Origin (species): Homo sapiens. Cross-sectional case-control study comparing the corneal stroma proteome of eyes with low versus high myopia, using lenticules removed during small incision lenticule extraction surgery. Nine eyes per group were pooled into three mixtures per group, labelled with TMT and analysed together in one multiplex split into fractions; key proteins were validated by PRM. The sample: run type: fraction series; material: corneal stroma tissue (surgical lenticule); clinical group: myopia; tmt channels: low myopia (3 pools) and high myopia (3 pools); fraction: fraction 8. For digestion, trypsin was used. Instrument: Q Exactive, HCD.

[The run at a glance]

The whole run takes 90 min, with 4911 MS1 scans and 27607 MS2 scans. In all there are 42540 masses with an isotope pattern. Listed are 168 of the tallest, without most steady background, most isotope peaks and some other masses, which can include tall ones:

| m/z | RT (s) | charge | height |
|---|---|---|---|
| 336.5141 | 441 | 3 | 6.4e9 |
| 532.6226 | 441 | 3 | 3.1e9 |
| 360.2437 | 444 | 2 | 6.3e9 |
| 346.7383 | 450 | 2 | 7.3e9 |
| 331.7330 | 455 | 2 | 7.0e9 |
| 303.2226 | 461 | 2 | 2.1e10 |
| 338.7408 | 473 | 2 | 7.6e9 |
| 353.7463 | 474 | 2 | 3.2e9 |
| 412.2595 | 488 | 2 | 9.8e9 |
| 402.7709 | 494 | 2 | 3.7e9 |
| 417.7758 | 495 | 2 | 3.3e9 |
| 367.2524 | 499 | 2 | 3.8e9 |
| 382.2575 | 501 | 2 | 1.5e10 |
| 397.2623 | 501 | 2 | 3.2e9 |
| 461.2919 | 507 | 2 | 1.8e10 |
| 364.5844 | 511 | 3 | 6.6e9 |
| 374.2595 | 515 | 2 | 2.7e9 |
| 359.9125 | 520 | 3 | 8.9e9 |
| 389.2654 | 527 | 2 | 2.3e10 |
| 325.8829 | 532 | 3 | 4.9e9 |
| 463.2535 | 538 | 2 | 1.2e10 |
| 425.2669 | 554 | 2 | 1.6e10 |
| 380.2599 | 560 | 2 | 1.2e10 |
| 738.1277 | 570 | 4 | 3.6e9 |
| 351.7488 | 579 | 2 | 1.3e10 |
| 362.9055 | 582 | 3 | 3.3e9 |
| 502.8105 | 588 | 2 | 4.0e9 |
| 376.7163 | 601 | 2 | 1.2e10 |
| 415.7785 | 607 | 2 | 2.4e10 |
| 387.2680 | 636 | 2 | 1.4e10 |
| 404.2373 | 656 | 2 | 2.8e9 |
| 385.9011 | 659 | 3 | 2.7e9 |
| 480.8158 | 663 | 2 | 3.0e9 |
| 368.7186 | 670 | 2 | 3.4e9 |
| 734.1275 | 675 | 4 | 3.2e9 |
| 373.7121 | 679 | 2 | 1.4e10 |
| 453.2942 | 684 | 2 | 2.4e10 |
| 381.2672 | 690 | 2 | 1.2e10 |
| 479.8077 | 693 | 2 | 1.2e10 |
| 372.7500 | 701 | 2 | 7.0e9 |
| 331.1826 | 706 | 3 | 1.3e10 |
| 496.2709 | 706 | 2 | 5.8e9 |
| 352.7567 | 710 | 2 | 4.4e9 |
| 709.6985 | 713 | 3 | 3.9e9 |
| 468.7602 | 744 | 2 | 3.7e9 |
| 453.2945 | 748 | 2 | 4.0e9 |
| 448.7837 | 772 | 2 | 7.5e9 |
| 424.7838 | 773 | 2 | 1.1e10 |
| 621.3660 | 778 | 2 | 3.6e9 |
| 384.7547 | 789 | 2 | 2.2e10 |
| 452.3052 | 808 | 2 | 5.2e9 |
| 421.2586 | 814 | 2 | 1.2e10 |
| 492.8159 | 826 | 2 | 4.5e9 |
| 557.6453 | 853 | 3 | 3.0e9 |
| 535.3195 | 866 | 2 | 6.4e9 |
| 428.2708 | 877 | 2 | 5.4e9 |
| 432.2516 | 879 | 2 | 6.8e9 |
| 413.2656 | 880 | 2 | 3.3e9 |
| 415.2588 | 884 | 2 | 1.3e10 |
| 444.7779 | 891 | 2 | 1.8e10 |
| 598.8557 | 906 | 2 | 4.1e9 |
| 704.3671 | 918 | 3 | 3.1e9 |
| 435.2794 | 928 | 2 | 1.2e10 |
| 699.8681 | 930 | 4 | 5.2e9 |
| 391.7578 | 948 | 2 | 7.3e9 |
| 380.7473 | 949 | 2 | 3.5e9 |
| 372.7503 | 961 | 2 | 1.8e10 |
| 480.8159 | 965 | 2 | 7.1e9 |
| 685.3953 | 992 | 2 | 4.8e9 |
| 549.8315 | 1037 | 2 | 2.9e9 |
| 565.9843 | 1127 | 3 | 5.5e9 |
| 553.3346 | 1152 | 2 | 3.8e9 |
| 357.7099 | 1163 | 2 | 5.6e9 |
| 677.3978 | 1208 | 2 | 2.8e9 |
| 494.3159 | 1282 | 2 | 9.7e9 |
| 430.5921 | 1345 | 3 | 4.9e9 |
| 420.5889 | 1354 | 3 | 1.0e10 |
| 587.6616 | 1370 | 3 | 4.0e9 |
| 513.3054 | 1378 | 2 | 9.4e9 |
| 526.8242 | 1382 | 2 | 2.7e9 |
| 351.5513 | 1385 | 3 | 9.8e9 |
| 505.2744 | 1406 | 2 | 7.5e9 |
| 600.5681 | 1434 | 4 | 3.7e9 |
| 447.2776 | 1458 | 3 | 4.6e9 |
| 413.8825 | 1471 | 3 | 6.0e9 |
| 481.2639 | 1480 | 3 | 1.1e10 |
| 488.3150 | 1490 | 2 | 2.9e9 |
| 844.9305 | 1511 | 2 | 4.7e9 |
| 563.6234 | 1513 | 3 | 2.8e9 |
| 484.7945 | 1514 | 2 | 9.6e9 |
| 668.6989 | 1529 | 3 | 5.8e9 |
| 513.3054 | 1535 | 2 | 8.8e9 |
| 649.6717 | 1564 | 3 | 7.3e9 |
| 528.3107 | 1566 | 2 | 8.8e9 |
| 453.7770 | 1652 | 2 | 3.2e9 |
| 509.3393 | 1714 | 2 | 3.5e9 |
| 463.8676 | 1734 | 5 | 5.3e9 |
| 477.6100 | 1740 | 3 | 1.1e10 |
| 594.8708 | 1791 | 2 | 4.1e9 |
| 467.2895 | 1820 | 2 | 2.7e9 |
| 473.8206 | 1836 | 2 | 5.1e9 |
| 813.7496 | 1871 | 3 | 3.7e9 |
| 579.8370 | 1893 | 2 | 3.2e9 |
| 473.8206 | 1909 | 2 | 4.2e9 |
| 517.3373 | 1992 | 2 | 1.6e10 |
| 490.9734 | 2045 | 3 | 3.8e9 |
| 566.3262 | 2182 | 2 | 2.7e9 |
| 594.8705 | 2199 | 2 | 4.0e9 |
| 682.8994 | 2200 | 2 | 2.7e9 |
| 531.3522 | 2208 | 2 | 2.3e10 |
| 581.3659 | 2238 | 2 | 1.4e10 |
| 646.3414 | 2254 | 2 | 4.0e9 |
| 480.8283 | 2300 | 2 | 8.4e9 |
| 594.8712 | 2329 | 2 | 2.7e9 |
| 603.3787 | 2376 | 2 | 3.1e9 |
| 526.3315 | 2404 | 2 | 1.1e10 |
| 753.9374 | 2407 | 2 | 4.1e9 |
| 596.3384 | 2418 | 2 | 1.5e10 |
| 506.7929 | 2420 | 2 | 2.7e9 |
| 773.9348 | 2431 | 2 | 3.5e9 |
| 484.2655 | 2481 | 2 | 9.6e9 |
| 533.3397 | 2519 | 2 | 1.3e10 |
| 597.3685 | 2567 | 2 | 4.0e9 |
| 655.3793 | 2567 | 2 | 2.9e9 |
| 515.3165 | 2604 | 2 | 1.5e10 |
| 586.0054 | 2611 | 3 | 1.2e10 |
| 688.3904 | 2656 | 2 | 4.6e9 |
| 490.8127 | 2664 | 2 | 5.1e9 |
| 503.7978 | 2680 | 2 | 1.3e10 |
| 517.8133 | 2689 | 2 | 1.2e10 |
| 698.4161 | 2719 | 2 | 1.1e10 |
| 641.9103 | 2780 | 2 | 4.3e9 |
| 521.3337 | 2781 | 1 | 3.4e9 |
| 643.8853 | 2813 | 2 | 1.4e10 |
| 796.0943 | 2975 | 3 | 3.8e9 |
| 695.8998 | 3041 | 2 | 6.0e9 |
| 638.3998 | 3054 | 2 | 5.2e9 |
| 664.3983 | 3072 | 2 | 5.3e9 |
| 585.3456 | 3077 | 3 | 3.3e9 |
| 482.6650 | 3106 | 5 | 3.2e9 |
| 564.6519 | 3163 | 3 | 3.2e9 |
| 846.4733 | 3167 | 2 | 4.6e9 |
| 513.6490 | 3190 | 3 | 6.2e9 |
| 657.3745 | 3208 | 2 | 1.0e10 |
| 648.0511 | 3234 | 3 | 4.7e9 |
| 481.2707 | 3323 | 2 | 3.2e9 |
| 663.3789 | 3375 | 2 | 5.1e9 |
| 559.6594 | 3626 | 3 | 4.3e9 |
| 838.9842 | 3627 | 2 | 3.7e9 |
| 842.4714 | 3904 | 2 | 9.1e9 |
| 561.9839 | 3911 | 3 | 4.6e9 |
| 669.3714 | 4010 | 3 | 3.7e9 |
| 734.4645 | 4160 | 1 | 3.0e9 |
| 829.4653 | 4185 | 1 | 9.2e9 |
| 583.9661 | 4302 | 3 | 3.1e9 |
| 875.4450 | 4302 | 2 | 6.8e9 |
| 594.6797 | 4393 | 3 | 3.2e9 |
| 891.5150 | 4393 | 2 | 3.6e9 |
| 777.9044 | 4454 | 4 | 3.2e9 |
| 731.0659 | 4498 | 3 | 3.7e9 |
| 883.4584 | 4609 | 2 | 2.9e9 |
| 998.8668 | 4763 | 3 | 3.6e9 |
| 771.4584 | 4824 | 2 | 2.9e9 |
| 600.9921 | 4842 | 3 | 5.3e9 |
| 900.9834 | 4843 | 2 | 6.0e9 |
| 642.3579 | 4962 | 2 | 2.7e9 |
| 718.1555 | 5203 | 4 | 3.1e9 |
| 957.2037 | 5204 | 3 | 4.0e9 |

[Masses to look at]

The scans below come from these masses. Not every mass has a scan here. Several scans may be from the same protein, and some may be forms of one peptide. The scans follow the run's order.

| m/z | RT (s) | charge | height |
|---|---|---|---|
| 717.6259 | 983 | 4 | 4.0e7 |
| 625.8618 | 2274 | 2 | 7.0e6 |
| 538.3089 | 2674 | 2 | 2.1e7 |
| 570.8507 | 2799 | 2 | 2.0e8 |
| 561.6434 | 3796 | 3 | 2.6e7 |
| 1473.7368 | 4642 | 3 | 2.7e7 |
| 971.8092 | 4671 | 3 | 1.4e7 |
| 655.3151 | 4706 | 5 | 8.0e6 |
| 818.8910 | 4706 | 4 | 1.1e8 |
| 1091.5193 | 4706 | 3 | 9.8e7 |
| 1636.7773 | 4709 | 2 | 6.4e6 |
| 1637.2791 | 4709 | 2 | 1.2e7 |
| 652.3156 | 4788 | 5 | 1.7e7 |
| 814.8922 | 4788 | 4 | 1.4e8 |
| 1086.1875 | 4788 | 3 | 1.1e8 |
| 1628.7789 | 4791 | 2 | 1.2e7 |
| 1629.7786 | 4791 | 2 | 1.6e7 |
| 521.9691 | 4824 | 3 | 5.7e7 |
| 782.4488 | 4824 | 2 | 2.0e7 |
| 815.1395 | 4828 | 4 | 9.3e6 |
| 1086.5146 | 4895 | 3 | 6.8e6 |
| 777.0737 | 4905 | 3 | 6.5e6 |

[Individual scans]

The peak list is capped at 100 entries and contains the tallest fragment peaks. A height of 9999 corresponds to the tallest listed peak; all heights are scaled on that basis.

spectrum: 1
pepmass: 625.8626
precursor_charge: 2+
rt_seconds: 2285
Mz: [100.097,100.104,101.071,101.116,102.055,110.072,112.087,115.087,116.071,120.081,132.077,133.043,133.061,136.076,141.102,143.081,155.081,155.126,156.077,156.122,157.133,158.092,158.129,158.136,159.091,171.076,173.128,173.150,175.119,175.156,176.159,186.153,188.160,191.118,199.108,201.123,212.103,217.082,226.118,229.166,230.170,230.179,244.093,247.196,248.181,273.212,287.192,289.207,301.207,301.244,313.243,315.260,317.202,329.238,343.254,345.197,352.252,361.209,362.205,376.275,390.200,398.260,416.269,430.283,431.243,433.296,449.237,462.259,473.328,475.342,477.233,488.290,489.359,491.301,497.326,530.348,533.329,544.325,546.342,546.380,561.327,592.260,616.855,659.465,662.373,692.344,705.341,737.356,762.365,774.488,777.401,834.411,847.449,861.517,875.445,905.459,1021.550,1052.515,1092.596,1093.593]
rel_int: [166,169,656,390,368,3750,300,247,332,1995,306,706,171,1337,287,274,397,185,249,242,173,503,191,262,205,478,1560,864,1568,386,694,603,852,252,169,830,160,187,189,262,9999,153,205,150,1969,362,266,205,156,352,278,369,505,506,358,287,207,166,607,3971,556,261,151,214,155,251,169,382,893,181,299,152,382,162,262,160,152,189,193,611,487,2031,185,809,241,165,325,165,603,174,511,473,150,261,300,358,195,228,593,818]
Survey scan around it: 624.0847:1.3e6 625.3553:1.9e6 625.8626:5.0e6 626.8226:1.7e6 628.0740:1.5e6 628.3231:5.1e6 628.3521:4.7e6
Fragment matches: y(1) +K[+229.1629] at 376.275, y(2) +L at 489.359, y(3) +G at 546.380, y(4) +L at 659.465, y(5) +D at 774.488, y(6) +S at 861.517, b(1) +[+229.1629]-C[+57.0215] at 390.200, b(2) +S at 477.233, b(3) +D at 592.260, b(4) +L at 705.341, b(5) +G at 762.365, b(6) +L at 875.445, a(1) at 362.205, a(2) at 449.237, a(6) at 847.449, precursor-H2O^2+ at 616.855, Imm-C(cam) at 133.043, whole tag at 230.170
Sequence: [+229.1629]-C[+57.0215]SDLGLK[+229.1629]
Reliability: 99%
Not ruled out: nothing close
From: Biglycan (BGN, P21810)

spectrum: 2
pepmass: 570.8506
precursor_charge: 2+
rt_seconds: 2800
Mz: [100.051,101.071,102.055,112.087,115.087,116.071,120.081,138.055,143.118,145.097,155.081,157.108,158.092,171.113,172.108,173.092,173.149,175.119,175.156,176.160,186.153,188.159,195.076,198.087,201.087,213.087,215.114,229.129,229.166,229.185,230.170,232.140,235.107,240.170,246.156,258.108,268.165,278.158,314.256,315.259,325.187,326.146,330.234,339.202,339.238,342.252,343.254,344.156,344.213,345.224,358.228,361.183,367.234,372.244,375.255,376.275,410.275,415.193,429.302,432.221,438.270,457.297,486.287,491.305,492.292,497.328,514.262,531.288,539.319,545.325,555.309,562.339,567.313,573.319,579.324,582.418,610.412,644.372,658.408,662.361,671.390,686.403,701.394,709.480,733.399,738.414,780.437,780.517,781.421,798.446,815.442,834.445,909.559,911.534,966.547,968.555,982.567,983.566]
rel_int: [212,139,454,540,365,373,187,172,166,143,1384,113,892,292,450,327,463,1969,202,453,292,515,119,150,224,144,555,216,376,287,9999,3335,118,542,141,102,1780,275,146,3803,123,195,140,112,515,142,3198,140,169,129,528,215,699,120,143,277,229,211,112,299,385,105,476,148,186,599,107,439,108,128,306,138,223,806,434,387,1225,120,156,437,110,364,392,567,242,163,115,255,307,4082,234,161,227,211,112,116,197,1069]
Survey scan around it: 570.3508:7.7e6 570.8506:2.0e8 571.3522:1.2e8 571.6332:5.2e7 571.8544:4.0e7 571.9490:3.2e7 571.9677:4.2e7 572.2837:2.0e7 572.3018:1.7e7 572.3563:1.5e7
Fragment matches: y(1) +R at 175.119, y(2) +G at 232.140, y(3) +E at 361.183, y(4) +A at 432.221, y(5) +V at 531.288, y(6) +I at 644.372, y(7) +G at 701.394, y(8) +P at 798.446, b(1) +[+229.1629]-L at 343.254, b(3) +PG at 497.328, b(4) +I at 610.412, b(5) +V at 709.480, b(6) +A at 780.517, b(7) +E at 909.559, y(1)-H2O at 157.108, y(1)-NH3 at 158.092, y(2)-NH3 at 215.114, y(3)-NH3 at 344.156, y(4)-NH3 at 415.193, y(5)-NH3 at 514.262, y(8)-H2O at 780.437, y(8)-NH3 at 781.421, a(1) at 315.259, a(4) at 582.418, precursor-NH3^2+ at 562.339, int GI-CO at 143.118, int PG at 155.081, int GI at 171.113, int AE-CO at 173.092, int AE at 201.087, int AEG at 258.108, int PGI at 268.165, int PGIV at 367.234, int PGIVA at 438.270, int PGIVAE at 567.313, Imm-E at 102.055, Imm-R-NH3 at 112.087, whole tag at 230.170
Sequence: [+229.1629]-LPGIVAEGR
Reliability: 99%
Not ruled out: nothing close
From: Antithrombin-III (SERPINC1, P01008)

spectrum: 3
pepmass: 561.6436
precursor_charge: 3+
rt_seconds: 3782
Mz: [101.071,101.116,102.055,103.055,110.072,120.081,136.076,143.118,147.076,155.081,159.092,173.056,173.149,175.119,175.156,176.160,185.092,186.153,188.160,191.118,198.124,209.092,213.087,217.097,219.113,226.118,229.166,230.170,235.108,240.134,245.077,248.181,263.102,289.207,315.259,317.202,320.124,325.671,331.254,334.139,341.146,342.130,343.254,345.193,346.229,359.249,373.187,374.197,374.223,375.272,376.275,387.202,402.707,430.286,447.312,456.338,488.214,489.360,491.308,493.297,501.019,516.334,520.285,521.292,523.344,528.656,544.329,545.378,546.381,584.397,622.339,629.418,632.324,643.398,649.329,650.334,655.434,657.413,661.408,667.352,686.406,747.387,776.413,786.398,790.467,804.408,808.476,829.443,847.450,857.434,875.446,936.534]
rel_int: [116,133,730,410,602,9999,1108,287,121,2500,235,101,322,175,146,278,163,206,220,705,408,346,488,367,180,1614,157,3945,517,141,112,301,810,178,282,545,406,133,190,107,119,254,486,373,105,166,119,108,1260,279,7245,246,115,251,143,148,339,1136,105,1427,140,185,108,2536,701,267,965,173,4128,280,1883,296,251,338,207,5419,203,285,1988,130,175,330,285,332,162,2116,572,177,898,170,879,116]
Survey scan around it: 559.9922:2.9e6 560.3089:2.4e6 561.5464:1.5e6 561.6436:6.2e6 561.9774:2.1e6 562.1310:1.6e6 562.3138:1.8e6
Fragment matches: y(1) +K[+229.1629] at 376.275, y(2) +L at 489.360, y(3) +G at 546.381, y(4) +D at 661.408, y(5) +F at 808.476, y(7) +GA at 936.534, b(1) +[+229.1629]-S at 317.202, b(2) +G at 374.223, b(3) +F at 521.292, b(4) +E at 650.334, b(5) +P at 747.387, b(6) +G at 804.408, b(7) +A at 875.446, y(1)-NH3 at 359.249, y(4)-H2O at 643.398, y(5)-H2O at 790.467, b(4)-H2O at 632.324, b(6)-H2O at 786.398, b(7)-H2O at 857.434, a(1) at 289.207, a(2) at 346.229, a(3) at 493.297, a(4) at 622.339, a(6) at 776.413, a(7) at 847.450, int PG at 155.081, int DG at 173.056, int AF-CO at 191.118, int AF at 219.113, int PGA at 226.118, int FD-CO at 235.108, int FD at 263.102, int FDG at 320.124, int GFE at 334.139, int PGAF at 373.187, int PGAFD at 488.214, Imm-E at 102.055, Imm-F at 120.081, whole tag at 230.170
Sequence: [+229.1629]-SGFEPGAFDGLK[+229.1629]
Reliability: 99%
Not ruled out: nothing close
From: Biglycan (BGN, P21810)

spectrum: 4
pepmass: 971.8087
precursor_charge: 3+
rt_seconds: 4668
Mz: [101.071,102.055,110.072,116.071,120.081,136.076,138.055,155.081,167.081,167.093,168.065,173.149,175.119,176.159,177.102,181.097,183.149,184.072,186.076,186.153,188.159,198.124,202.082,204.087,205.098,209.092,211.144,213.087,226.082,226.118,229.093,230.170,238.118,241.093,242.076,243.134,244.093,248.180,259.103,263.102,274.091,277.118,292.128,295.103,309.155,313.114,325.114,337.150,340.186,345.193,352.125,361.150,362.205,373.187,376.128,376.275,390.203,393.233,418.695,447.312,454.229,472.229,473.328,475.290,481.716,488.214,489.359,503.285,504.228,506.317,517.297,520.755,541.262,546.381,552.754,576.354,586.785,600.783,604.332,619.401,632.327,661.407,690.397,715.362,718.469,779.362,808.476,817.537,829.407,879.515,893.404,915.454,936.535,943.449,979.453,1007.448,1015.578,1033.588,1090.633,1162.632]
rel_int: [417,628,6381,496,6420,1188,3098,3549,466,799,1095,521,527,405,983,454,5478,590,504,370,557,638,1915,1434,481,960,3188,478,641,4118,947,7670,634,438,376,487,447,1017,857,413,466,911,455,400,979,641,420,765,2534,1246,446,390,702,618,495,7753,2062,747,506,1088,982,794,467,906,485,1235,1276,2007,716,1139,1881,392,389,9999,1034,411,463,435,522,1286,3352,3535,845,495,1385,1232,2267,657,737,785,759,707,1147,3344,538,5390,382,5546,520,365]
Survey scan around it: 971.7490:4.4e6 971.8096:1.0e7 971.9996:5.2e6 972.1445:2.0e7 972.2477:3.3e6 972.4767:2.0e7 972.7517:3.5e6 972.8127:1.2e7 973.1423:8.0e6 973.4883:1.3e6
Relative to scan 3, this peptide measures about 1230.50 Da heavier. The peaks in common include that scan's y(1), y(2), y(3), y(4), y(5) and y(7).
Fragment matches: y(1) +K[+229.1629] at 376.275, y(2) +L at 489.359, y(3) +G at 546.381, y(4) +D at 661.407, y(5) +F at 808.476, y(6) +A at 879.515, y(7) +G at 936.535, y(8) +P at 1033.588, y(8)^2+ at 517.297, y(9) +E at 1162.632, b(1) +[+229.1629]-C[+57.0215] at 390.203, b(2) +I at 503.285, b(3) +E at 632.327, b(4) +M[+15.9949] at 779.362, b(6) +GG at 893.404, b(7) +N at 1007.448, y(8)-H2O at 1015.578, b(4)-CH4SO at 715.362, b(6)-CH4SO at 829.407, b(7)-CH4SO at 943.449, a(1) at 362.205, a(2) at 475.290, a(3) at 604.332, a(7) at 979.453, int PGA at 226.118, int GGN at 229.093, int NSG-H2O at 241.093, int NSG at 259.103, int SGF at 292.128, int PLE at 340.186, int PGAF at 373.187, int M[+15.9949]GGN at 376.128, int NPLE at 454.229, int PGAFD at 488.214, int PLENS at 541.262, Imm-E at 102.055, Imm-F at 120.081, whole tag at 230.170
Sequence: [+229.1629]-C[+57.0215]IEM[+15.9949]GGNPLENSGFEPGAFDGLK[+229.1629]
Reliability: 99%
Not ruled out: nothing close
From: Biglycan (BGN, P21810)

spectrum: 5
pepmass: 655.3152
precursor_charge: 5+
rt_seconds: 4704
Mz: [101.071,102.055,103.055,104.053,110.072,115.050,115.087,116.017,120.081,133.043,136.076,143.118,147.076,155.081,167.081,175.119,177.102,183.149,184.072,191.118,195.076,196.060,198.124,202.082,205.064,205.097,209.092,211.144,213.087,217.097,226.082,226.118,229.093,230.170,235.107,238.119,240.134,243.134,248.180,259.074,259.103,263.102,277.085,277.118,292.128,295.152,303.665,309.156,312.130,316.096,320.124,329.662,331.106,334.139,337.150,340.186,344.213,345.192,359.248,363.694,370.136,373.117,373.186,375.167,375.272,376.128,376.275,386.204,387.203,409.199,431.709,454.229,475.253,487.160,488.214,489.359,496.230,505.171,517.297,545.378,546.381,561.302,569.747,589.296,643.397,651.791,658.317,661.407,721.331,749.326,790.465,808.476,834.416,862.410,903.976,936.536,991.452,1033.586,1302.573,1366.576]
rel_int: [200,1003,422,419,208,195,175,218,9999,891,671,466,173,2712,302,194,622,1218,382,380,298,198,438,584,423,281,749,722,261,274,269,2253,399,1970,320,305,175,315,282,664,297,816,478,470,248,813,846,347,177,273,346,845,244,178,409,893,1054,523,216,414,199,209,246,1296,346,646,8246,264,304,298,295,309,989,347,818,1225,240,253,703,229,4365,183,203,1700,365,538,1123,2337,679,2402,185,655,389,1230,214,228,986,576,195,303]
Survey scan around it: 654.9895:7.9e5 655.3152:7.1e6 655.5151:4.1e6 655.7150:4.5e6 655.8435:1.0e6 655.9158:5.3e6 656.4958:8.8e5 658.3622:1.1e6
Against scan 4, the neutral mass is about 359.14 Da heavier. Recurring here: that scan's y(1), y(2), y(3), y(4), y(5), y(7), y(8) and y(8)^2+. Shifted by that mass: scan 4's b(1) to 749.326 (b(4) here), b(2) to 862.410 (b(5) here), b(3) to 991.452 (b(6) here), b(7) to 1366.576 (b(10) here).
Fragment matches: y(1) +K[+229.1629] at 376.275, y(2) +L at 489.359, y(3) +G at 546.381, y(4) +D at 661.407, y(5) +F at 808.476, y(7) +GA at 936.536, y(8) +P at 1033.586, y(8)^2+ at 517.297, b(1) +[+229.1629]-N at 344.213, b(2) +M at 475.253, b(3) +N at 589.296, b(4) +C[+57.0215] at 749.326, b(5) +I at 862.410, b(6) +E at 991.452, b(10) at 1366.576, y(1)-NH3 at 359.248, y(4)-H2O at 643.397, y(5)-H2O at 790.465, b(10)-CH4SO at 1302.573, a(3) at 561.302, a(4) at 721.331, a(5) at 834.416, int GG at 115.050, int PG at 155.081, int GF-CO at 177.102, int PL-CO at 183.149, int NS-H2O at 184.072, int NS at 202.082, int M[+15.9949]G at 205.064, int GF at 205.097, int PL at 211.144, int PGA at 226.118, int GGN at 229.093, int FD-CO at 235.107, int IE at 243.134, int EM[+15.9949]-H2O at 259.074, int NSG at 259.103, int FD at 263.102, int EM[+15.9949] at 277.085, int FE at 277.118, int SGF at 292.128, int FDG at 320.124, int GFE at 334.139, int PLE at 340.186, int PGAF at 373.186, int M[+15.9949]GGN at 376.128, int NPLE at 454.229, int PGAFD at 488.214, Imm-E at 102.055, Imm-M at 104.053, Imm-F at 120.081, Imm-C(cam) at 133.043, whole tag at 230.170
Sequence: [+229.1629]-NMNC[+57.0215]IEM[+15.9949]GGNPLENSGFEPGAFDGLK[+229.1629]
Reliability: 99%
Not ruled out: nothing close
From: Biglycan (BGN, P21810)

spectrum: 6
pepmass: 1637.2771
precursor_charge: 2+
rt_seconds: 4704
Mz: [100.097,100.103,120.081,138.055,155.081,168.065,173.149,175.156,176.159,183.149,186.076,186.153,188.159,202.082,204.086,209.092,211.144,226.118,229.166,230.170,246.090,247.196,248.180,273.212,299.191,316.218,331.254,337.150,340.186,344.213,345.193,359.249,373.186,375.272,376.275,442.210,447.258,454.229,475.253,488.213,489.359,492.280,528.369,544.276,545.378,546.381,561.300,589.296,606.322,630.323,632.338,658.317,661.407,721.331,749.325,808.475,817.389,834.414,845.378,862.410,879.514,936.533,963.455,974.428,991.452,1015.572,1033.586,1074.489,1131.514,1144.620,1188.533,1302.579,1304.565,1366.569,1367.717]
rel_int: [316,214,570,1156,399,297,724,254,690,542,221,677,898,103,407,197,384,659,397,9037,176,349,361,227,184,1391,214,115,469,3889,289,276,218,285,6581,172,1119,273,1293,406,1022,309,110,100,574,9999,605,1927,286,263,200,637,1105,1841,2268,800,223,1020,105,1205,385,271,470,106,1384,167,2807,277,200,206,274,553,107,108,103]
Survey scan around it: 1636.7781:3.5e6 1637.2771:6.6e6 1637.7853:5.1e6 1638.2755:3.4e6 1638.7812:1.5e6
Fragment matches: y(1) +K[+229.1629] at 376.275, y(2) +L at 489.359, y(3) +G at 546.381, y(4) +D at 661.407, y(5) +F at 808.475, y(6) +A at 879.514, y(7) +G at 936.533, y(8) +P at 1033.586, b(1) +[+229.1629]-N at 344.213, b(2) +M at 475.253, b(3) +N at 589.296, b(4) +C[+57.0215] at 749.325, b(5) +I at 862.410, b(6) +E at 991.452, b(10) at 1366.569, y(1)-NH3 at 359.249, y(3)-H2O at 528.369, y(8)-H2O at 1015.572, y(9)-H2O at 1144.620, b(5)-NH3 at 845.378, b(6)-NH3 at 974.428, b(7)-CH4SO at 1074.489, b(8)-CH4SO at 1131.514, b(9)-CH4SO at 1188.533, b(10)-CH4SO at 1302.579, a(1) at 316.218, a(2) at 447.258, a(3) at 561.300, a(4) at 721.331, a(5) at 834.414, a(6) at 963.455, int PG at 155.081, int PL-CO at 183.149, int NS at 202.082, int PL at 211.144, int PGA at 226.118, int MN at 246.090, int PLE at 340.186, int PGAF at 373.186, int NPLE at 454.229, int PGAFD at 488.213, Imm-F at 120.081, whole tag at 230.170
Sequence: [+229.1629]-NMNC[+57.0215]IEM[+15.9949]GGNPLENSGFEPGAFDGLK[+229.1629] selected as M+1
Reliability: 95%
Not ruled out: nothing close
From: Biglycan (BGN, P21810)

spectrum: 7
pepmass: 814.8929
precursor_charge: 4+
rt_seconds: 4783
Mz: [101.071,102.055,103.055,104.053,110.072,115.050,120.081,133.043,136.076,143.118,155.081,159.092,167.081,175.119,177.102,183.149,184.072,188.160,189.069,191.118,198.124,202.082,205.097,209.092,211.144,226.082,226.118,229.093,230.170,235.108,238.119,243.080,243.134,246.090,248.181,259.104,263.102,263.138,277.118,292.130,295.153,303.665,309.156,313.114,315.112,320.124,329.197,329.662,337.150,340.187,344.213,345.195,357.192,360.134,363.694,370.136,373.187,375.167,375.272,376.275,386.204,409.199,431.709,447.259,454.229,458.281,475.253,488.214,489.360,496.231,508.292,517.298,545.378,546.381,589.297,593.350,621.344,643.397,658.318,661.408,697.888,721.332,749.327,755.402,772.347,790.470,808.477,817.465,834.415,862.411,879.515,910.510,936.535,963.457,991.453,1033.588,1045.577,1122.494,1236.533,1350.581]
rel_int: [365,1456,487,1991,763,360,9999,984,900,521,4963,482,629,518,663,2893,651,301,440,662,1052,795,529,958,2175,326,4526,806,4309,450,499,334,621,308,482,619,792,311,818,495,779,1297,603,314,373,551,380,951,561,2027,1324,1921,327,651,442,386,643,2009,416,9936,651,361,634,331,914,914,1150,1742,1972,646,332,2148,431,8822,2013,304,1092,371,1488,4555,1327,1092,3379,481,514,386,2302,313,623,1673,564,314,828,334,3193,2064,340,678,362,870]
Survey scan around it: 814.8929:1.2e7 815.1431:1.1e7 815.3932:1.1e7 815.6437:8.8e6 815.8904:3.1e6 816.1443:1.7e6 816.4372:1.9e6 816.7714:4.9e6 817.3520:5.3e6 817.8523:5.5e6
Compared with scan 5, the neutral mass is about 16.00 Da lighter. The peaks in common include that scan's y(1), y(2), y(3), y(4), y(5), y(7), y(8) and y(8)^2+. Moved by the same mass: scan 5's b(10) to 1350.581.
Fragment matches: y(1) +K[+229.1629] at 376.275, y(2) +L at 489.360, y(3) +G at 546.381, y(4) +D at 661.408, y(5) +F at 808.477, y(6) +A at 879.515, y(7) +G at 936.535, y(8) +P at 1033.588, y(8)^2+ at 517.298, b(1) +[+229.1629]-N at 344.213, b(2) +M at 475.253, b(3) +N at 589.297, b(4) +C[+57.0215] at 749.327, b(5) +I at 862.411, b(6) +E at 991.453, b(7) +M at 1122.494, b(9) +GG at 1236.533, b(10) +N at 1350.581, y(4)-H2O at 643.397, y(5)-H2O at 790.470, y(8)-H2O^2+ at 508.292, a(2) at 447.259, a(4) at 721.332, a(5) at 834.415, a(6) at 963.457, int GG at 115.050, int PG at 155.081, int GF-CO at 177.102, int PL-CO at 183.149, int NS-H2O at 184.072, int MG at 189.069, int NS at 202.082, int GF at 205.097, int PL at 211.144, int PGA at 226.118, int GGN at 229.093, int FD-CO at 235.108, int IE at 243.134, int MN at 246.090, int NSG at 259.104, int FD at 263.102, int FE at 277.118, int SGF at 292.130, int FDG at 320.124, int PLE at 340.187, int MGGN at 360.134, int PGAF at 373.187, int NPLE at 454.229, int PGAFD at 488.214, Imm-E at 102.055, Imm-M at 104.053, Imm-F at 120.081, Imm-C(cam) at 133.043, whole tag at 230.170
Sequence: [+229.1629]-NMNC[+57.0215]IEMGGNPLENSGFEPGAFDGLK[+229.1629]
Reliability: 99%
Not ruled out: nothing close
From: Biglycan (BGN, P21810)

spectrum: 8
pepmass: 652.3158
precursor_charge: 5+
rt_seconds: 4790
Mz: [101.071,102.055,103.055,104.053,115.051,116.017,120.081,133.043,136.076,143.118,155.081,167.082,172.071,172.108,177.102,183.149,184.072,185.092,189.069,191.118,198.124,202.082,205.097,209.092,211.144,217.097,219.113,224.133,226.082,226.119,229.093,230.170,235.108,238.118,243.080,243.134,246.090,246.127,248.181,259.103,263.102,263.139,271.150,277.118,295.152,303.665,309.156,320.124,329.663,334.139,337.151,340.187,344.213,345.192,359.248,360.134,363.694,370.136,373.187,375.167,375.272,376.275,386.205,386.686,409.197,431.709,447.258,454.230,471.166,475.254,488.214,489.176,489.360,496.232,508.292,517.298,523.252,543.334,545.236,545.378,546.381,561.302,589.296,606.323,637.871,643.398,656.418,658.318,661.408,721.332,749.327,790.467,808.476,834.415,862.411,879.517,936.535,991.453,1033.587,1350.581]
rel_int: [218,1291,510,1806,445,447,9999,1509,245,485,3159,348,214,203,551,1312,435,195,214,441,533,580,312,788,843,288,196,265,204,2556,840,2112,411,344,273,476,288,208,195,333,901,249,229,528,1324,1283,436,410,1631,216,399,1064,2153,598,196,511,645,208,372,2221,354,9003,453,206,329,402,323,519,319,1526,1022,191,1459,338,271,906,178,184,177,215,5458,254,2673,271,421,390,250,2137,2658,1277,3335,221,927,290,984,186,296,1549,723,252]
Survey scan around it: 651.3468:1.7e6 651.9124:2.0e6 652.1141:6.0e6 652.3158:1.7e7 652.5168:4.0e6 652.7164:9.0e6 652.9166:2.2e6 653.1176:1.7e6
Fragment matches: y(1) +K[+229.1629] at 376.275, y(2) +L at 489.360, y(3) +G at 546.381, y(4) +D at 661.408, y(5) +F at 808.476, y(6) +A at 879.517, y(7) +G at 936.535, y(8) +P at 1033.587, y(8)^2+ at 517.298, b(1) +[+229.1629]-N at 344.213, b(2) +M at 475.254, b(3) +N at 589.296, b(4) +C[+57.0215] at 749.327, b(5) +I at 862.411, b(6) +E at 991.453, b(10) at 1350.581, y(1)-NH3 at 359.248, y(4)-H2O at 643.398, y(5)-H2O at 790.467, y(8)-H2O^2+ at 508.292, a(2) at 447.258, a(3) at 561.302, a(4) at 721.332, a(5) at 834.415, int GG at 115.051, int PG at 155.081, int GN at 172.071, int GF-CO at 177.102, int PL-CO at 183.149, int NS-H2O at 184.072, int MG at 189.069, int AF-CO at 191.118, int NS at 202.082, int GF at 205.097, int PL at 211.144, int AF at 219.113, int PGA at 226.119, int GGN at 229.093, int FD-CO at 235.108, int IE at 243.134, int MN at 246.090, int NSG at 259.103, int FD at 263.102, int FE at 277.118, int FDG at 320.124, int GFE at 334.139, int PLE at 340.187, int MGGN at 360.134, int PGAF at 373.187, int NPLE at 454.230, int PGAFD at 488.214, int PGAFDG at 545.236, Imm-E at 102.055, Imm-M at 104.053, Imm-F at 120.081, Imm-C(cam) at 133.043, whole tag at 230.170
Sequence: [+229.1629]-NMNC[+57.0215]IEMGGNPLENSGFEPGAFDGLK[+229.1629] selected as M+1
Reliability: 98%
Not ruled out: nothing close
From: Biglycan (BGN, P21810)

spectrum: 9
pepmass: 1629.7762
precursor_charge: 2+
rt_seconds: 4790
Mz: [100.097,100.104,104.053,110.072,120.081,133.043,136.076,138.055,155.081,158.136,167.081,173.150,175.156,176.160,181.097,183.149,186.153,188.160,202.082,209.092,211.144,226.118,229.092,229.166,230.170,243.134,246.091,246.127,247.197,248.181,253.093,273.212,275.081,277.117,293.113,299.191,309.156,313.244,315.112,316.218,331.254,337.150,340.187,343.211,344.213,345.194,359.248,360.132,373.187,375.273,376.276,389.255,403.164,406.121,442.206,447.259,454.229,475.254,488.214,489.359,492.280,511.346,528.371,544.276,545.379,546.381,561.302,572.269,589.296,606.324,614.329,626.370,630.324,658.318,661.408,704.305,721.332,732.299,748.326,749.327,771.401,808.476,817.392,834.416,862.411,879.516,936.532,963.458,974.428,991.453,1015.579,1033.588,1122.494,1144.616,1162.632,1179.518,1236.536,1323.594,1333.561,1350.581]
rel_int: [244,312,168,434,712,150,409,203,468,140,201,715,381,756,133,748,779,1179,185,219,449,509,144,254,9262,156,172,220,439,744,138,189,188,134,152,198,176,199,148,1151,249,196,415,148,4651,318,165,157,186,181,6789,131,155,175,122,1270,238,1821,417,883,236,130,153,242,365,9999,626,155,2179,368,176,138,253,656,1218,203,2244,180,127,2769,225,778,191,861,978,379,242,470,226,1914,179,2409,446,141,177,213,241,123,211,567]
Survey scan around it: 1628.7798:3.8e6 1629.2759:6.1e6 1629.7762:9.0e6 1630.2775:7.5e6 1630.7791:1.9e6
Fragment matches: y(1) +K[+229.1629] at 376.276, y(2) +L at 489.359, y(3) +G at 546.381, y(4) +D at 661.408, y(5) +F at 808.476, y(6) +A at 879.516, y(7) +G at 936.532, y(8) +P at 1033.588, y(9) +E at 1162.632, b(1) +[+229.1629]-N at 344.213, b(2) +M at 475.254, b(3) +N at 589.296, b(4) +C[+57.0215] at 749.327, b(5) +I at 862.411, b(6) +E at 991.453, b(7) +M at 1122.494, b(8) +G at 1179.518, b(9) +G at 1236.536, b(10) +N at 1350.581, y(1)-NH3 at 359.248, y(3)-H2O at 528.371, y(8)-H2O at 1015.579, y(9)-H2O at 1144.616, b(3)-NH3 at 572.269, b(4)-NH3 at 732.299, b(6)-NH3 at 974.428, b(10)-NH3 at 1333.561, a(1) at 316.218, a(2) at 447.259, a(3) at 561.302, a(4) at 721.332, a(5) at 834.416, a(6) at 963.458, int PG at 155.081, int PL-CO at 183.149, int NS at 202.082, int PL at 211.144, int PGA at 226.118, int GGN at 229.092, int IE at 243.134, int MN at 246.091, int NC[+57.0215] at 275.081, int FE at 277.117, int PLE at 340.187, int MGGN at 360.132, int PGAF at 373.187, int C[+57.0215]IE at 403.164, int MNC[+57.0215] at 406.121, int NPLE at 454.229, int PGAFD at 488.214, Imm-M at 104.053, Imm-F at 120.081, Imm-C(cam) at 133.043, whole tag at 230.170
Sequence: [+229.1629]-NMNC[+57.0215]IEMGGNPLENSGFEPGAFDGLK[+229.1629] selected as M+2
Reliability: 65%
Not ruled out: [+229.1629]-NMNC[+57.0215]IEMGGNPLEN[+0.9840]SGFEPGAFDGLK[+229.1629] selected as M+1 - 30%
From: Biglycan (BGN, P21810)

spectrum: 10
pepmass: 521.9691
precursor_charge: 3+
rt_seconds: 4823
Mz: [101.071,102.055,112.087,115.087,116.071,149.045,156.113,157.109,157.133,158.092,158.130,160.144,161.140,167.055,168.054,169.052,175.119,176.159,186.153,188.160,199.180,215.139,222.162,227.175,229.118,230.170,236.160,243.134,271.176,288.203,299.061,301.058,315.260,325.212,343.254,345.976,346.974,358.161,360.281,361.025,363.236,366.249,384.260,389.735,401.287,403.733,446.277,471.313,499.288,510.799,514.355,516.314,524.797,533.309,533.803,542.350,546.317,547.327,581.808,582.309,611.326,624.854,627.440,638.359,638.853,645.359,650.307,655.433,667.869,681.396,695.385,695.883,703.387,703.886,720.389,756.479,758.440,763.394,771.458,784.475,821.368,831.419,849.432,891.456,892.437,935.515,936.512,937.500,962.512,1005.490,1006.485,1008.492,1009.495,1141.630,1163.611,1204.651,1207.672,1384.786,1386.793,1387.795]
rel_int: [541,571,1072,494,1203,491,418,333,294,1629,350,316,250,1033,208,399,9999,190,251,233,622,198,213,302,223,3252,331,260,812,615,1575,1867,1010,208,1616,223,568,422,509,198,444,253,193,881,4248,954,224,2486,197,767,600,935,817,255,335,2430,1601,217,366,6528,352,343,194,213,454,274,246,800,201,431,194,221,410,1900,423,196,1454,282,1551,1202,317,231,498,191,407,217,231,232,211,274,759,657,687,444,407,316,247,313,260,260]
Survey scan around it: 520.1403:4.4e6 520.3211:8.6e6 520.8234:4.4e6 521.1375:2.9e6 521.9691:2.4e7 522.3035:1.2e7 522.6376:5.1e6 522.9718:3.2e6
Fragment matches: y(1) +R at 175.119, y(2) +L at 288.203, y(3) +L at 401.287, y(4) +D at 516.314, y(5) +E at 645.359, y(6) +L at 758.440, y(10)^2+ at 611.326, b(1) +[+229.1629]-I at 343.254, b(2) +Q at 471.313, b(3) +A at 542.350, b(4) +I at 655.433, b(8) at 1163.611, y(1)-H2O at 157.109, y(1)-NH3 at 158.092, y(2)-NH3 at 271.176, y(3)-NH3 at 384.260, y(4)-NH3 at 499.288, y(7)-H2O at 891.456, y(7)-NH3 at 892.437, a(1) at 315.260, a(3) at 514.355, a(4) at 627.440, int LED at 358.161, Imm-Q at 101.071, Imm-E at 102.055, Imm-R-NH3 at 112.087, whole tag at 230.170
Sequence: [+229.1629]-IQAIELEDLLR + a sodium ion in place of a proton (+21.982 Da) (site open)
Reliability: 90%
Not ruled out: nothing close
From: Biglycan (BGN, P21810)

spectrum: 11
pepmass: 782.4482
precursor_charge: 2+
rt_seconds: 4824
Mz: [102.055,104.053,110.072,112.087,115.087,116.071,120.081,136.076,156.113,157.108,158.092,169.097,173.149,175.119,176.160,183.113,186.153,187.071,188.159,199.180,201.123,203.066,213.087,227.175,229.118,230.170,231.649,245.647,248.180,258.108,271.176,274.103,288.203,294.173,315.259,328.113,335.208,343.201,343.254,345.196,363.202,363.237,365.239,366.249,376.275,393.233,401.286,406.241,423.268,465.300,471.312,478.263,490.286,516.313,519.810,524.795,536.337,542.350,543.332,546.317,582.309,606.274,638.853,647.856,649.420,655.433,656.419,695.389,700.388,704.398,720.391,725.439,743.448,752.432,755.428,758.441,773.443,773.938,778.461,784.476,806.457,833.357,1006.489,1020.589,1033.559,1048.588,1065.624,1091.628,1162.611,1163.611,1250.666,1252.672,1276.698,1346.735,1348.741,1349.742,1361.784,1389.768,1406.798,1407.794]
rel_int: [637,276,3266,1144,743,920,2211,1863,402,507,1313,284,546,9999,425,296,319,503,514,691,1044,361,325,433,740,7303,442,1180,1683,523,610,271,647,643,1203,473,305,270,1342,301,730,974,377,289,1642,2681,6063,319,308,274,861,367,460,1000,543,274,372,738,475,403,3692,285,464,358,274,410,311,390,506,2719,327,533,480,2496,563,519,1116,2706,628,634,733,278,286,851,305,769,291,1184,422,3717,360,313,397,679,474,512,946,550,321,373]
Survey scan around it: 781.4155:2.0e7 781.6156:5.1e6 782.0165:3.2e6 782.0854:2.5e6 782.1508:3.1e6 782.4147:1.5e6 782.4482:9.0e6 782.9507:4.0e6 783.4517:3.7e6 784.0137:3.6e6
Same neutral mass as scan 10, in a different charge state and at about the same time. Shared peaks include scan 10's b(3), b(4), b(8), y(1), y(2), y(3), y(4) and y(6).
Fragment matches: y(1) +R at 175.119, y(2) +L at 288.203, y(3) +L at 401.286, y(4) +D at 516.313, y(6) +LE at 758.441, b(1) +[+229.1629]-I at 343.254, b(2) +Q at 471.312, b(3) +A at 542.350, b(4) +I at 655.433, b(5) +E[+21.9819] at 806.457, b(7) +LE at 1048.588, b(8) +D at 1163.611, b(9) +L at 1276.698, b(10) +L at 1389.768, y(1)-H2O at 157.108, y(1)-NH3 at 158.092, y(2)-NH3 at 271.176, a(1) at 315.259, a(5) at 778.461, a(7) at 1020.589, a(10) at 1361.784, precursor-H2O^2+ at 773.443, precursor-NH3^2+ at 773.938, Imm-E at 102.055, Imm-R-NH3 at 112.087, whole tag at 230.170
Sequence: [+229.1629]-IQAIELEDLLR + a sodium ion in place of a proton (+21.982 Da) (site open)
Reliability: 90%
Not ruled out: nothing close
From: Biglycan (BGN, P21810)

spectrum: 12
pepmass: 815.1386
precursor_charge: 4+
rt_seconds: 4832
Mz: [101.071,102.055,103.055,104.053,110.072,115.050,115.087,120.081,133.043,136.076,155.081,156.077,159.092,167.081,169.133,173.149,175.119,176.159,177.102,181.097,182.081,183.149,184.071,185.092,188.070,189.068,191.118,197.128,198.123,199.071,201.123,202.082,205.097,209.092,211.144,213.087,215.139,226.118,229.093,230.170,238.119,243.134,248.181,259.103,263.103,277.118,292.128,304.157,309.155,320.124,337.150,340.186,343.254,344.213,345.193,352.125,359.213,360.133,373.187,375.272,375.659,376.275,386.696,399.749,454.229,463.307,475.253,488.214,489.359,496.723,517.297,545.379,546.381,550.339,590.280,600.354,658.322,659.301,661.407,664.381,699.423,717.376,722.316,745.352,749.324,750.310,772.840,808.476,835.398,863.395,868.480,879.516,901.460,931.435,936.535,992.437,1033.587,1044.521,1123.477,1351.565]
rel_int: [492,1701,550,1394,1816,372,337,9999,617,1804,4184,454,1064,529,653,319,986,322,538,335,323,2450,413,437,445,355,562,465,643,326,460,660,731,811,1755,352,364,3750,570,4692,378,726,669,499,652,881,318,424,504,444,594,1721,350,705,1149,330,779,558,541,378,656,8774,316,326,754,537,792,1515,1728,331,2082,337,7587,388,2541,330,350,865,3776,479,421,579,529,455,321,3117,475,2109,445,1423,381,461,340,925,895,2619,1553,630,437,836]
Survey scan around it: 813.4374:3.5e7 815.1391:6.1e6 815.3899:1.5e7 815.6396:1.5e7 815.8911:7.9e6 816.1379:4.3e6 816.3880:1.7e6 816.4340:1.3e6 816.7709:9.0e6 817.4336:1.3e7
Relative to scan 7, the neutral mass is about 0.98 Da heavier. The peaks in common include that scan's y(2), y(3), y(4), y(5), y(6), y(7), y(8) and y(8)^2+. Moved by the same mass: scan 7's b(3) to 590.280, b(4) to 750.310, b(5) to 863.395, b(6) to 992.437, b(7) to 1123.477.
Fragment matches: y(1) +K[+229.1629] at 376.275, y(2) +L at 489.359, y(3) +G at 546.381, y(4) +D at 661.407, y(5) +F at 808.476, y(6) +A at 879.516, y(7) +G at 936.535, y(8) +P at 1033.587, y(8)^2+ at 517.297, b(1) +[+229.1629]-N at 344.213, b(2) +M at 475.253, b(3) +N[+0.9840] at 590.280, b(4) +C[+57.0215] at 750.310, b(5) +I at 863.395, b(6) +E at 992.437, b(7) +M at 1123.477, b(10) +GGN at 1351.565, a(4) at 722.316, a(5) at 835.398, int GG at 115.050, int PG at 155.081, int GF-CO at 177.102, int PL-CO at 183.149, int NS-H2O at 184.071, int MG at 189.068, int NS at 202.082, int GF at 205.097, int PL at 211.144, int IE-CO at 215.139, int PGA at 226.118, int GGN at 229.093, int IE at 243.134, int NSG at 259.103, int FD at 263.103, int FE at 277.118, int SGF at 292.128, int FDG at 320.124, int PLE at 340.186, int MGGN at 360.133, int PGAF at 373.187, int NPLE at 454.229, int PGAFD at 488.214, Imm-E at 102.055, Imm-M at 104.053, Imm-F at 120.081, Imm-C(cam) at 133.043, whole tag at 230.170
Sequence: [+229.1629]-NMN[+0.9840]C[+57.0215]IEMGGNPLENSGFEPGAFDGLK[+229.1629]
Reliability: 95%
Not ruled out: nothing close
From: Biglycan (BGN, P21810)

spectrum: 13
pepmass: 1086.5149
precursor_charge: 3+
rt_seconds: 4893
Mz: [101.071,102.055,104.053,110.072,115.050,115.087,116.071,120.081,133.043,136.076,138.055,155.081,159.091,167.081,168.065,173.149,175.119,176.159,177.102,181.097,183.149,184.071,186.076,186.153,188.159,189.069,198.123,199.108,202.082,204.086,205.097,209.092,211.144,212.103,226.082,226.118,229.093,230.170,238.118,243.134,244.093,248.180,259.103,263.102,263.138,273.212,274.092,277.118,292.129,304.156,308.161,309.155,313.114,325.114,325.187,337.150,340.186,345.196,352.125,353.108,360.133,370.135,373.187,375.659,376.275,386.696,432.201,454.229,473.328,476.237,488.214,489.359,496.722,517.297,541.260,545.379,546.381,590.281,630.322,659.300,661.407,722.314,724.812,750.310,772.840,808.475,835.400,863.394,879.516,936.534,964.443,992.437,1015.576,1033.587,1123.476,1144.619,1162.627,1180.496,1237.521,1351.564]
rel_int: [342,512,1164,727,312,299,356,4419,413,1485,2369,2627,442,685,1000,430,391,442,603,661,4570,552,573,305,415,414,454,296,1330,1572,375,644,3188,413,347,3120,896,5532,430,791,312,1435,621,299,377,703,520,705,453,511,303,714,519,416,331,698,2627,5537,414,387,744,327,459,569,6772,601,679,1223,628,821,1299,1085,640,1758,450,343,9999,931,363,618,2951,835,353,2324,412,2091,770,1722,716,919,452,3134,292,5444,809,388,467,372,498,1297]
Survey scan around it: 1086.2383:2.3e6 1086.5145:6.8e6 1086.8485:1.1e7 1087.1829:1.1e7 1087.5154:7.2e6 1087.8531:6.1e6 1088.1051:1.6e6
The same neutral mass as scan 12, in a different charge state. A modification may sit on another residue here, which would move the fragments between the two sites. The peaks in common include scan 12's y(2), y(3), y(4), y(5), y(6), y(7), y(8) and y(8)^2+.
Fragment matches: y(1) +K[+229.1629] at 376.275, y(2) +L at 489.359, y(3) +G at 546.381, y(4) +D at 661.407, y(5) +F at 808.475, y(6) +A at 879.516, y(7) +G at 936.534, y(8) +P at 1033.587, y(8)^2+ at 517.297, y(9) +E at 1162.627, b(1) +[+229.1629]-N[+0.9840] at 345.196, b(2) +M at 476.237, b(3) +N at 590.281, b(4) +C[+57.0215] at 750.310, b(5) +I at 863.394, b(6) +E at 992.437, b(7) +M at 1123.476, b(8) +G at 1180.496, b(9) +G at 1237.521, b(10) +N at 1351.564, y(8)-H2O at 1015.576, y(9)-H2O at 1144.619, a(4) at 722.314, a(5) at 835.400, a(6) at 964.443, int GG at 115.050, int PG at 155.081, int GF-CO at 177.102, int PL-CO at 183.149, int NS-H2O at 184.071, int MG at 189.069, int NS at 202.082, int GF at 205.097, int PL at 211.144, int NP at 212.103, int EN-H2O at 226.082, int PGA at 226.118, int GGN at 229.093, int IE at 243.134, int EN at 244.093, int NSG at 259.103, int FD at 263.102, int FE at 277.118, int SGF at 292.129, int NPL at 325.187, int PLE at 340.186, int MGGN at 360.133, int PGAF at 373.187, int NPLE at 454.229, int PGAFD at 488.214, int PLENS at 541.260, Imm-E at 102.055, Imm-M at 104.053, Imm-F at 120.081, Imm-C(cam) at 133.043, whole tag at 230.170
Sequence: [+229.1629]-N[+0.9840]MNC[+57.0215]IEMGGNPLENSGFEPGAFDGLK[+229.1629]
Reliability: 99%
Not ruled out: nothing close
From: Biglycan (BGN, P21810)

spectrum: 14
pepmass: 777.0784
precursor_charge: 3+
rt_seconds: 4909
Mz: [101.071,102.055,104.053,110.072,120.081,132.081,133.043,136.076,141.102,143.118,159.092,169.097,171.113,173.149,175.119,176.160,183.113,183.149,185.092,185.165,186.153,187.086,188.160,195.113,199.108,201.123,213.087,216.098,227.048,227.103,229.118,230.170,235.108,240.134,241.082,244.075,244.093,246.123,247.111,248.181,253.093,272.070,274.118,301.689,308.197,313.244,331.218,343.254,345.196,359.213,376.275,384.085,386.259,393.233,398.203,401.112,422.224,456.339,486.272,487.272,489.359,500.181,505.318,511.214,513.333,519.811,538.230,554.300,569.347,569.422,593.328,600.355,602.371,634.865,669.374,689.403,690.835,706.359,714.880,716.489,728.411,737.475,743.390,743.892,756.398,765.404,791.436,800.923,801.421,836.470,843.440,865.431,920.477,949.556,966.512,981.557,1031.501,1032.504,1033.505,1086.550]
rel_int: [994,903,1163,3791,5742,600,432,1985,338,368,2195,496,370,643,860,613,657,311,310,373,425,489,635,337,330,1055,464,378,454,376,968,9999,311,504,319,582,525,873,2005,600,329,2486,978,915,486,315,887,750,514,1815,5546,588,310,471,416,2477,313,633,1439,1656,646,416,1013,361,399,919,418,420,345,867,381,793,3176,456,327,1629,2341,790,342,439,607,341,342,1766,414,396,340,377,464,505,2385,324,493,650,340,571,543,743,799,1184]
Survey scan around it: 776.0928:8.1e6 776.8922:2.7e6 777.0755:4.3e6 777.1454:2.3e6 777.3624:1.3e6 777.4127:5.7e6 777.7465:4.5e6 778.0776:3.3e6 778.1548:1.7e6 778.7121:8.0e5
Fragment matches: y(1) +K[+229.1629] at 376.275, y(2) +E at 505.318, y(3) +P at 602.371, y(3)^2+ at 301.689, y(4) +S at 689.403, y(5) +F at 836.470, y(6) +L at 949.556, y(11)^2+ at 743.892, y(13)^2+ +QD at 865.431, b(1) +[+229.1629]-E at 359.213, b(2) +Q at 487.272, b(3) +L at 600.355, b(4) +Q at 728.411, b(5) +D at 843.440, b(7) +MG at 1031.501, a(1) at 331.218, Imm-Q at 101.071, Imm-E at 102.055, Imm-M at 104.053, Imm-F at 120.081, whole tag at 230.170
Sequence: [+229.1629]-EQLQDMGLVDLFSPEK[+229.1629] + a sodium ion in place of a proton (+21.982 Da) (site open)
Reliability: 90%
Not ruled out: nothing close
From: Antithrombin-III (SERPINC1, P01008)

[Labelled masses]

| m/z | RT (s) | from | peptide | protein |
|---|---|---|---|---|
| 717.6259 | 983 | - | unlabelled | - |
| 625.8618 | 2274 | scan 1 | [+229.1629]-C[+57.0215]SDLGLK[+229.1629] | BGN |
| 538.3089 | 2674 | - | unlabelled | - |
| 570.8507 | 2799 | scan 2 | [+229.1629]-LPGIVAEGR | SERPINC1 |
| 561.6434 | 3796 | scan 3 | [+229.1629]-SGFEPGAFDGLK[+229.1629] | BGN |
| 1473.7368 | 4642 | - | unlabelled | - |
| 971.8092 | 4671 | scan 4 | [+229.1629]-C[+57.0215]IEM[+15.9949]GGNPLENSGFEPGAFDGLK[+229.1629] | BGN |
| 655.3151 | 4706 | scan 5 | [+229.1629]-NMNC[+57.0215]IEM[+15.9949]GGNPLENSGFEPGAFDGLK[+229.1629] | BGN |
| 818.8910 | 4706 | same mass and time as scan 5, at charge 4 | [+229.1629]-NMNC[+57.0215]IEM[+15.9949]GGNPLENSGFEPGAFDGLK[+229.1629] | BGN |
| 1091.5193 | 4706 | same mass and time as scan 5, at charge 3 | [+229.1629]-NMNC[+57.0215]IEM[+15.9949]GGNPLENSGFEPGAFDGLK[+229.1629] | BGN |
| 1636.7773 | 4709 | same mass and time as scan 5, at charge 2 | [+229.1629]-NMNC[+57.0215]IEM[+15.9949]GGNPLENSGFEPGAFDGLK[+229.1629] | BGN |
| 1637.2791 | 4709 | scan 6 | [+229.1629]-NMNC[+57.0215]IEM[+15.9949]GGNPLENSGFEPGAFDGLK[+229.1629] selected as M+1 | BGN |
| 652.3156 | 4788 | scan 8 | [+229.1629]-NMNC[+57.0215]IEMGGNPLENSGFEPGAFDGLK[+229.1629] selected as M+1 | BGN |
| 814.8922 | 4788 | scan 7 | [+229.1629]-NMNC[+57.0215]IEMGGNPLENSGFEPGAFDGLK[+229.1629] | BGN |
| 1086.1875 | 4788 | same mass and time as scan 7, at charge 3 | [+229.1629]-NMNC[+57.0215]IEMGGNPLENSGFEPGAFDGLK[+229.1629] | BGN |
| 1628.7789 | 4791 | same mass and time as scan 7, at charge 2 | [+229.1629]-NMNC[+57.0215]IEMGGNPLENSGFEPGAFDGLK[+229.1629] | BGN |
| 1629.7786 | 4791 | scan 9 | [+229.1629]-NMNC[+57.0215]IEMGGNPLENSGFEPGAFDGLK[+229.1629] selected as M+2 (uncertain) | BGN |
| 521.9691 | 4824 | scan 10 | [+229.1629]-IQAIELEDLLR + a sodium ion in place of a proton (+21.982 Da) (site open) | BGN |
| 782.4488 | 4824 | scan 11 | [+229.1629]-IQAIELEDLLR plus a sodium ion in place of a proton (+21.982 Da), site not determined | BGN |
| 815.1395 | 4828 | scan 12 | [+229.1629]-NMN[+0.9840]C[+57.0215]IEMGGNPLENSGFEPGAFDGLK[+229.1629] | BGN |
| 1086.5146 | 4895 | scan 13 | [+229.1629]-N[+0.9840]MNC[+57.0215]IEMGGNPLENSGFEPGAFDGLK[+229.1629] | BGN |
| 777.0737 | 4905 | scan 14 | [+229.1629]-EQLQDMGLVDLFSPEK[+229.1629] + a sodium ion in place of a proton (+21.982 Da) (site open) | SERPINC1 |

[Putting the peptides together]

- Scans 1, 3, 4, 5, 6, 7, 8, 9, 10, 11, 12 and 13: 5 peptides of Biglycan (BGN, P21810). These scans cover residues 76-82, 184-209 and 241-251 of its 368 residues.
- Scans 2 and 14: 2 peptides of Antithrombin-III (SERPINC1, P01008). These scans cover residues 365-380 and 383-391 of its 464 residues.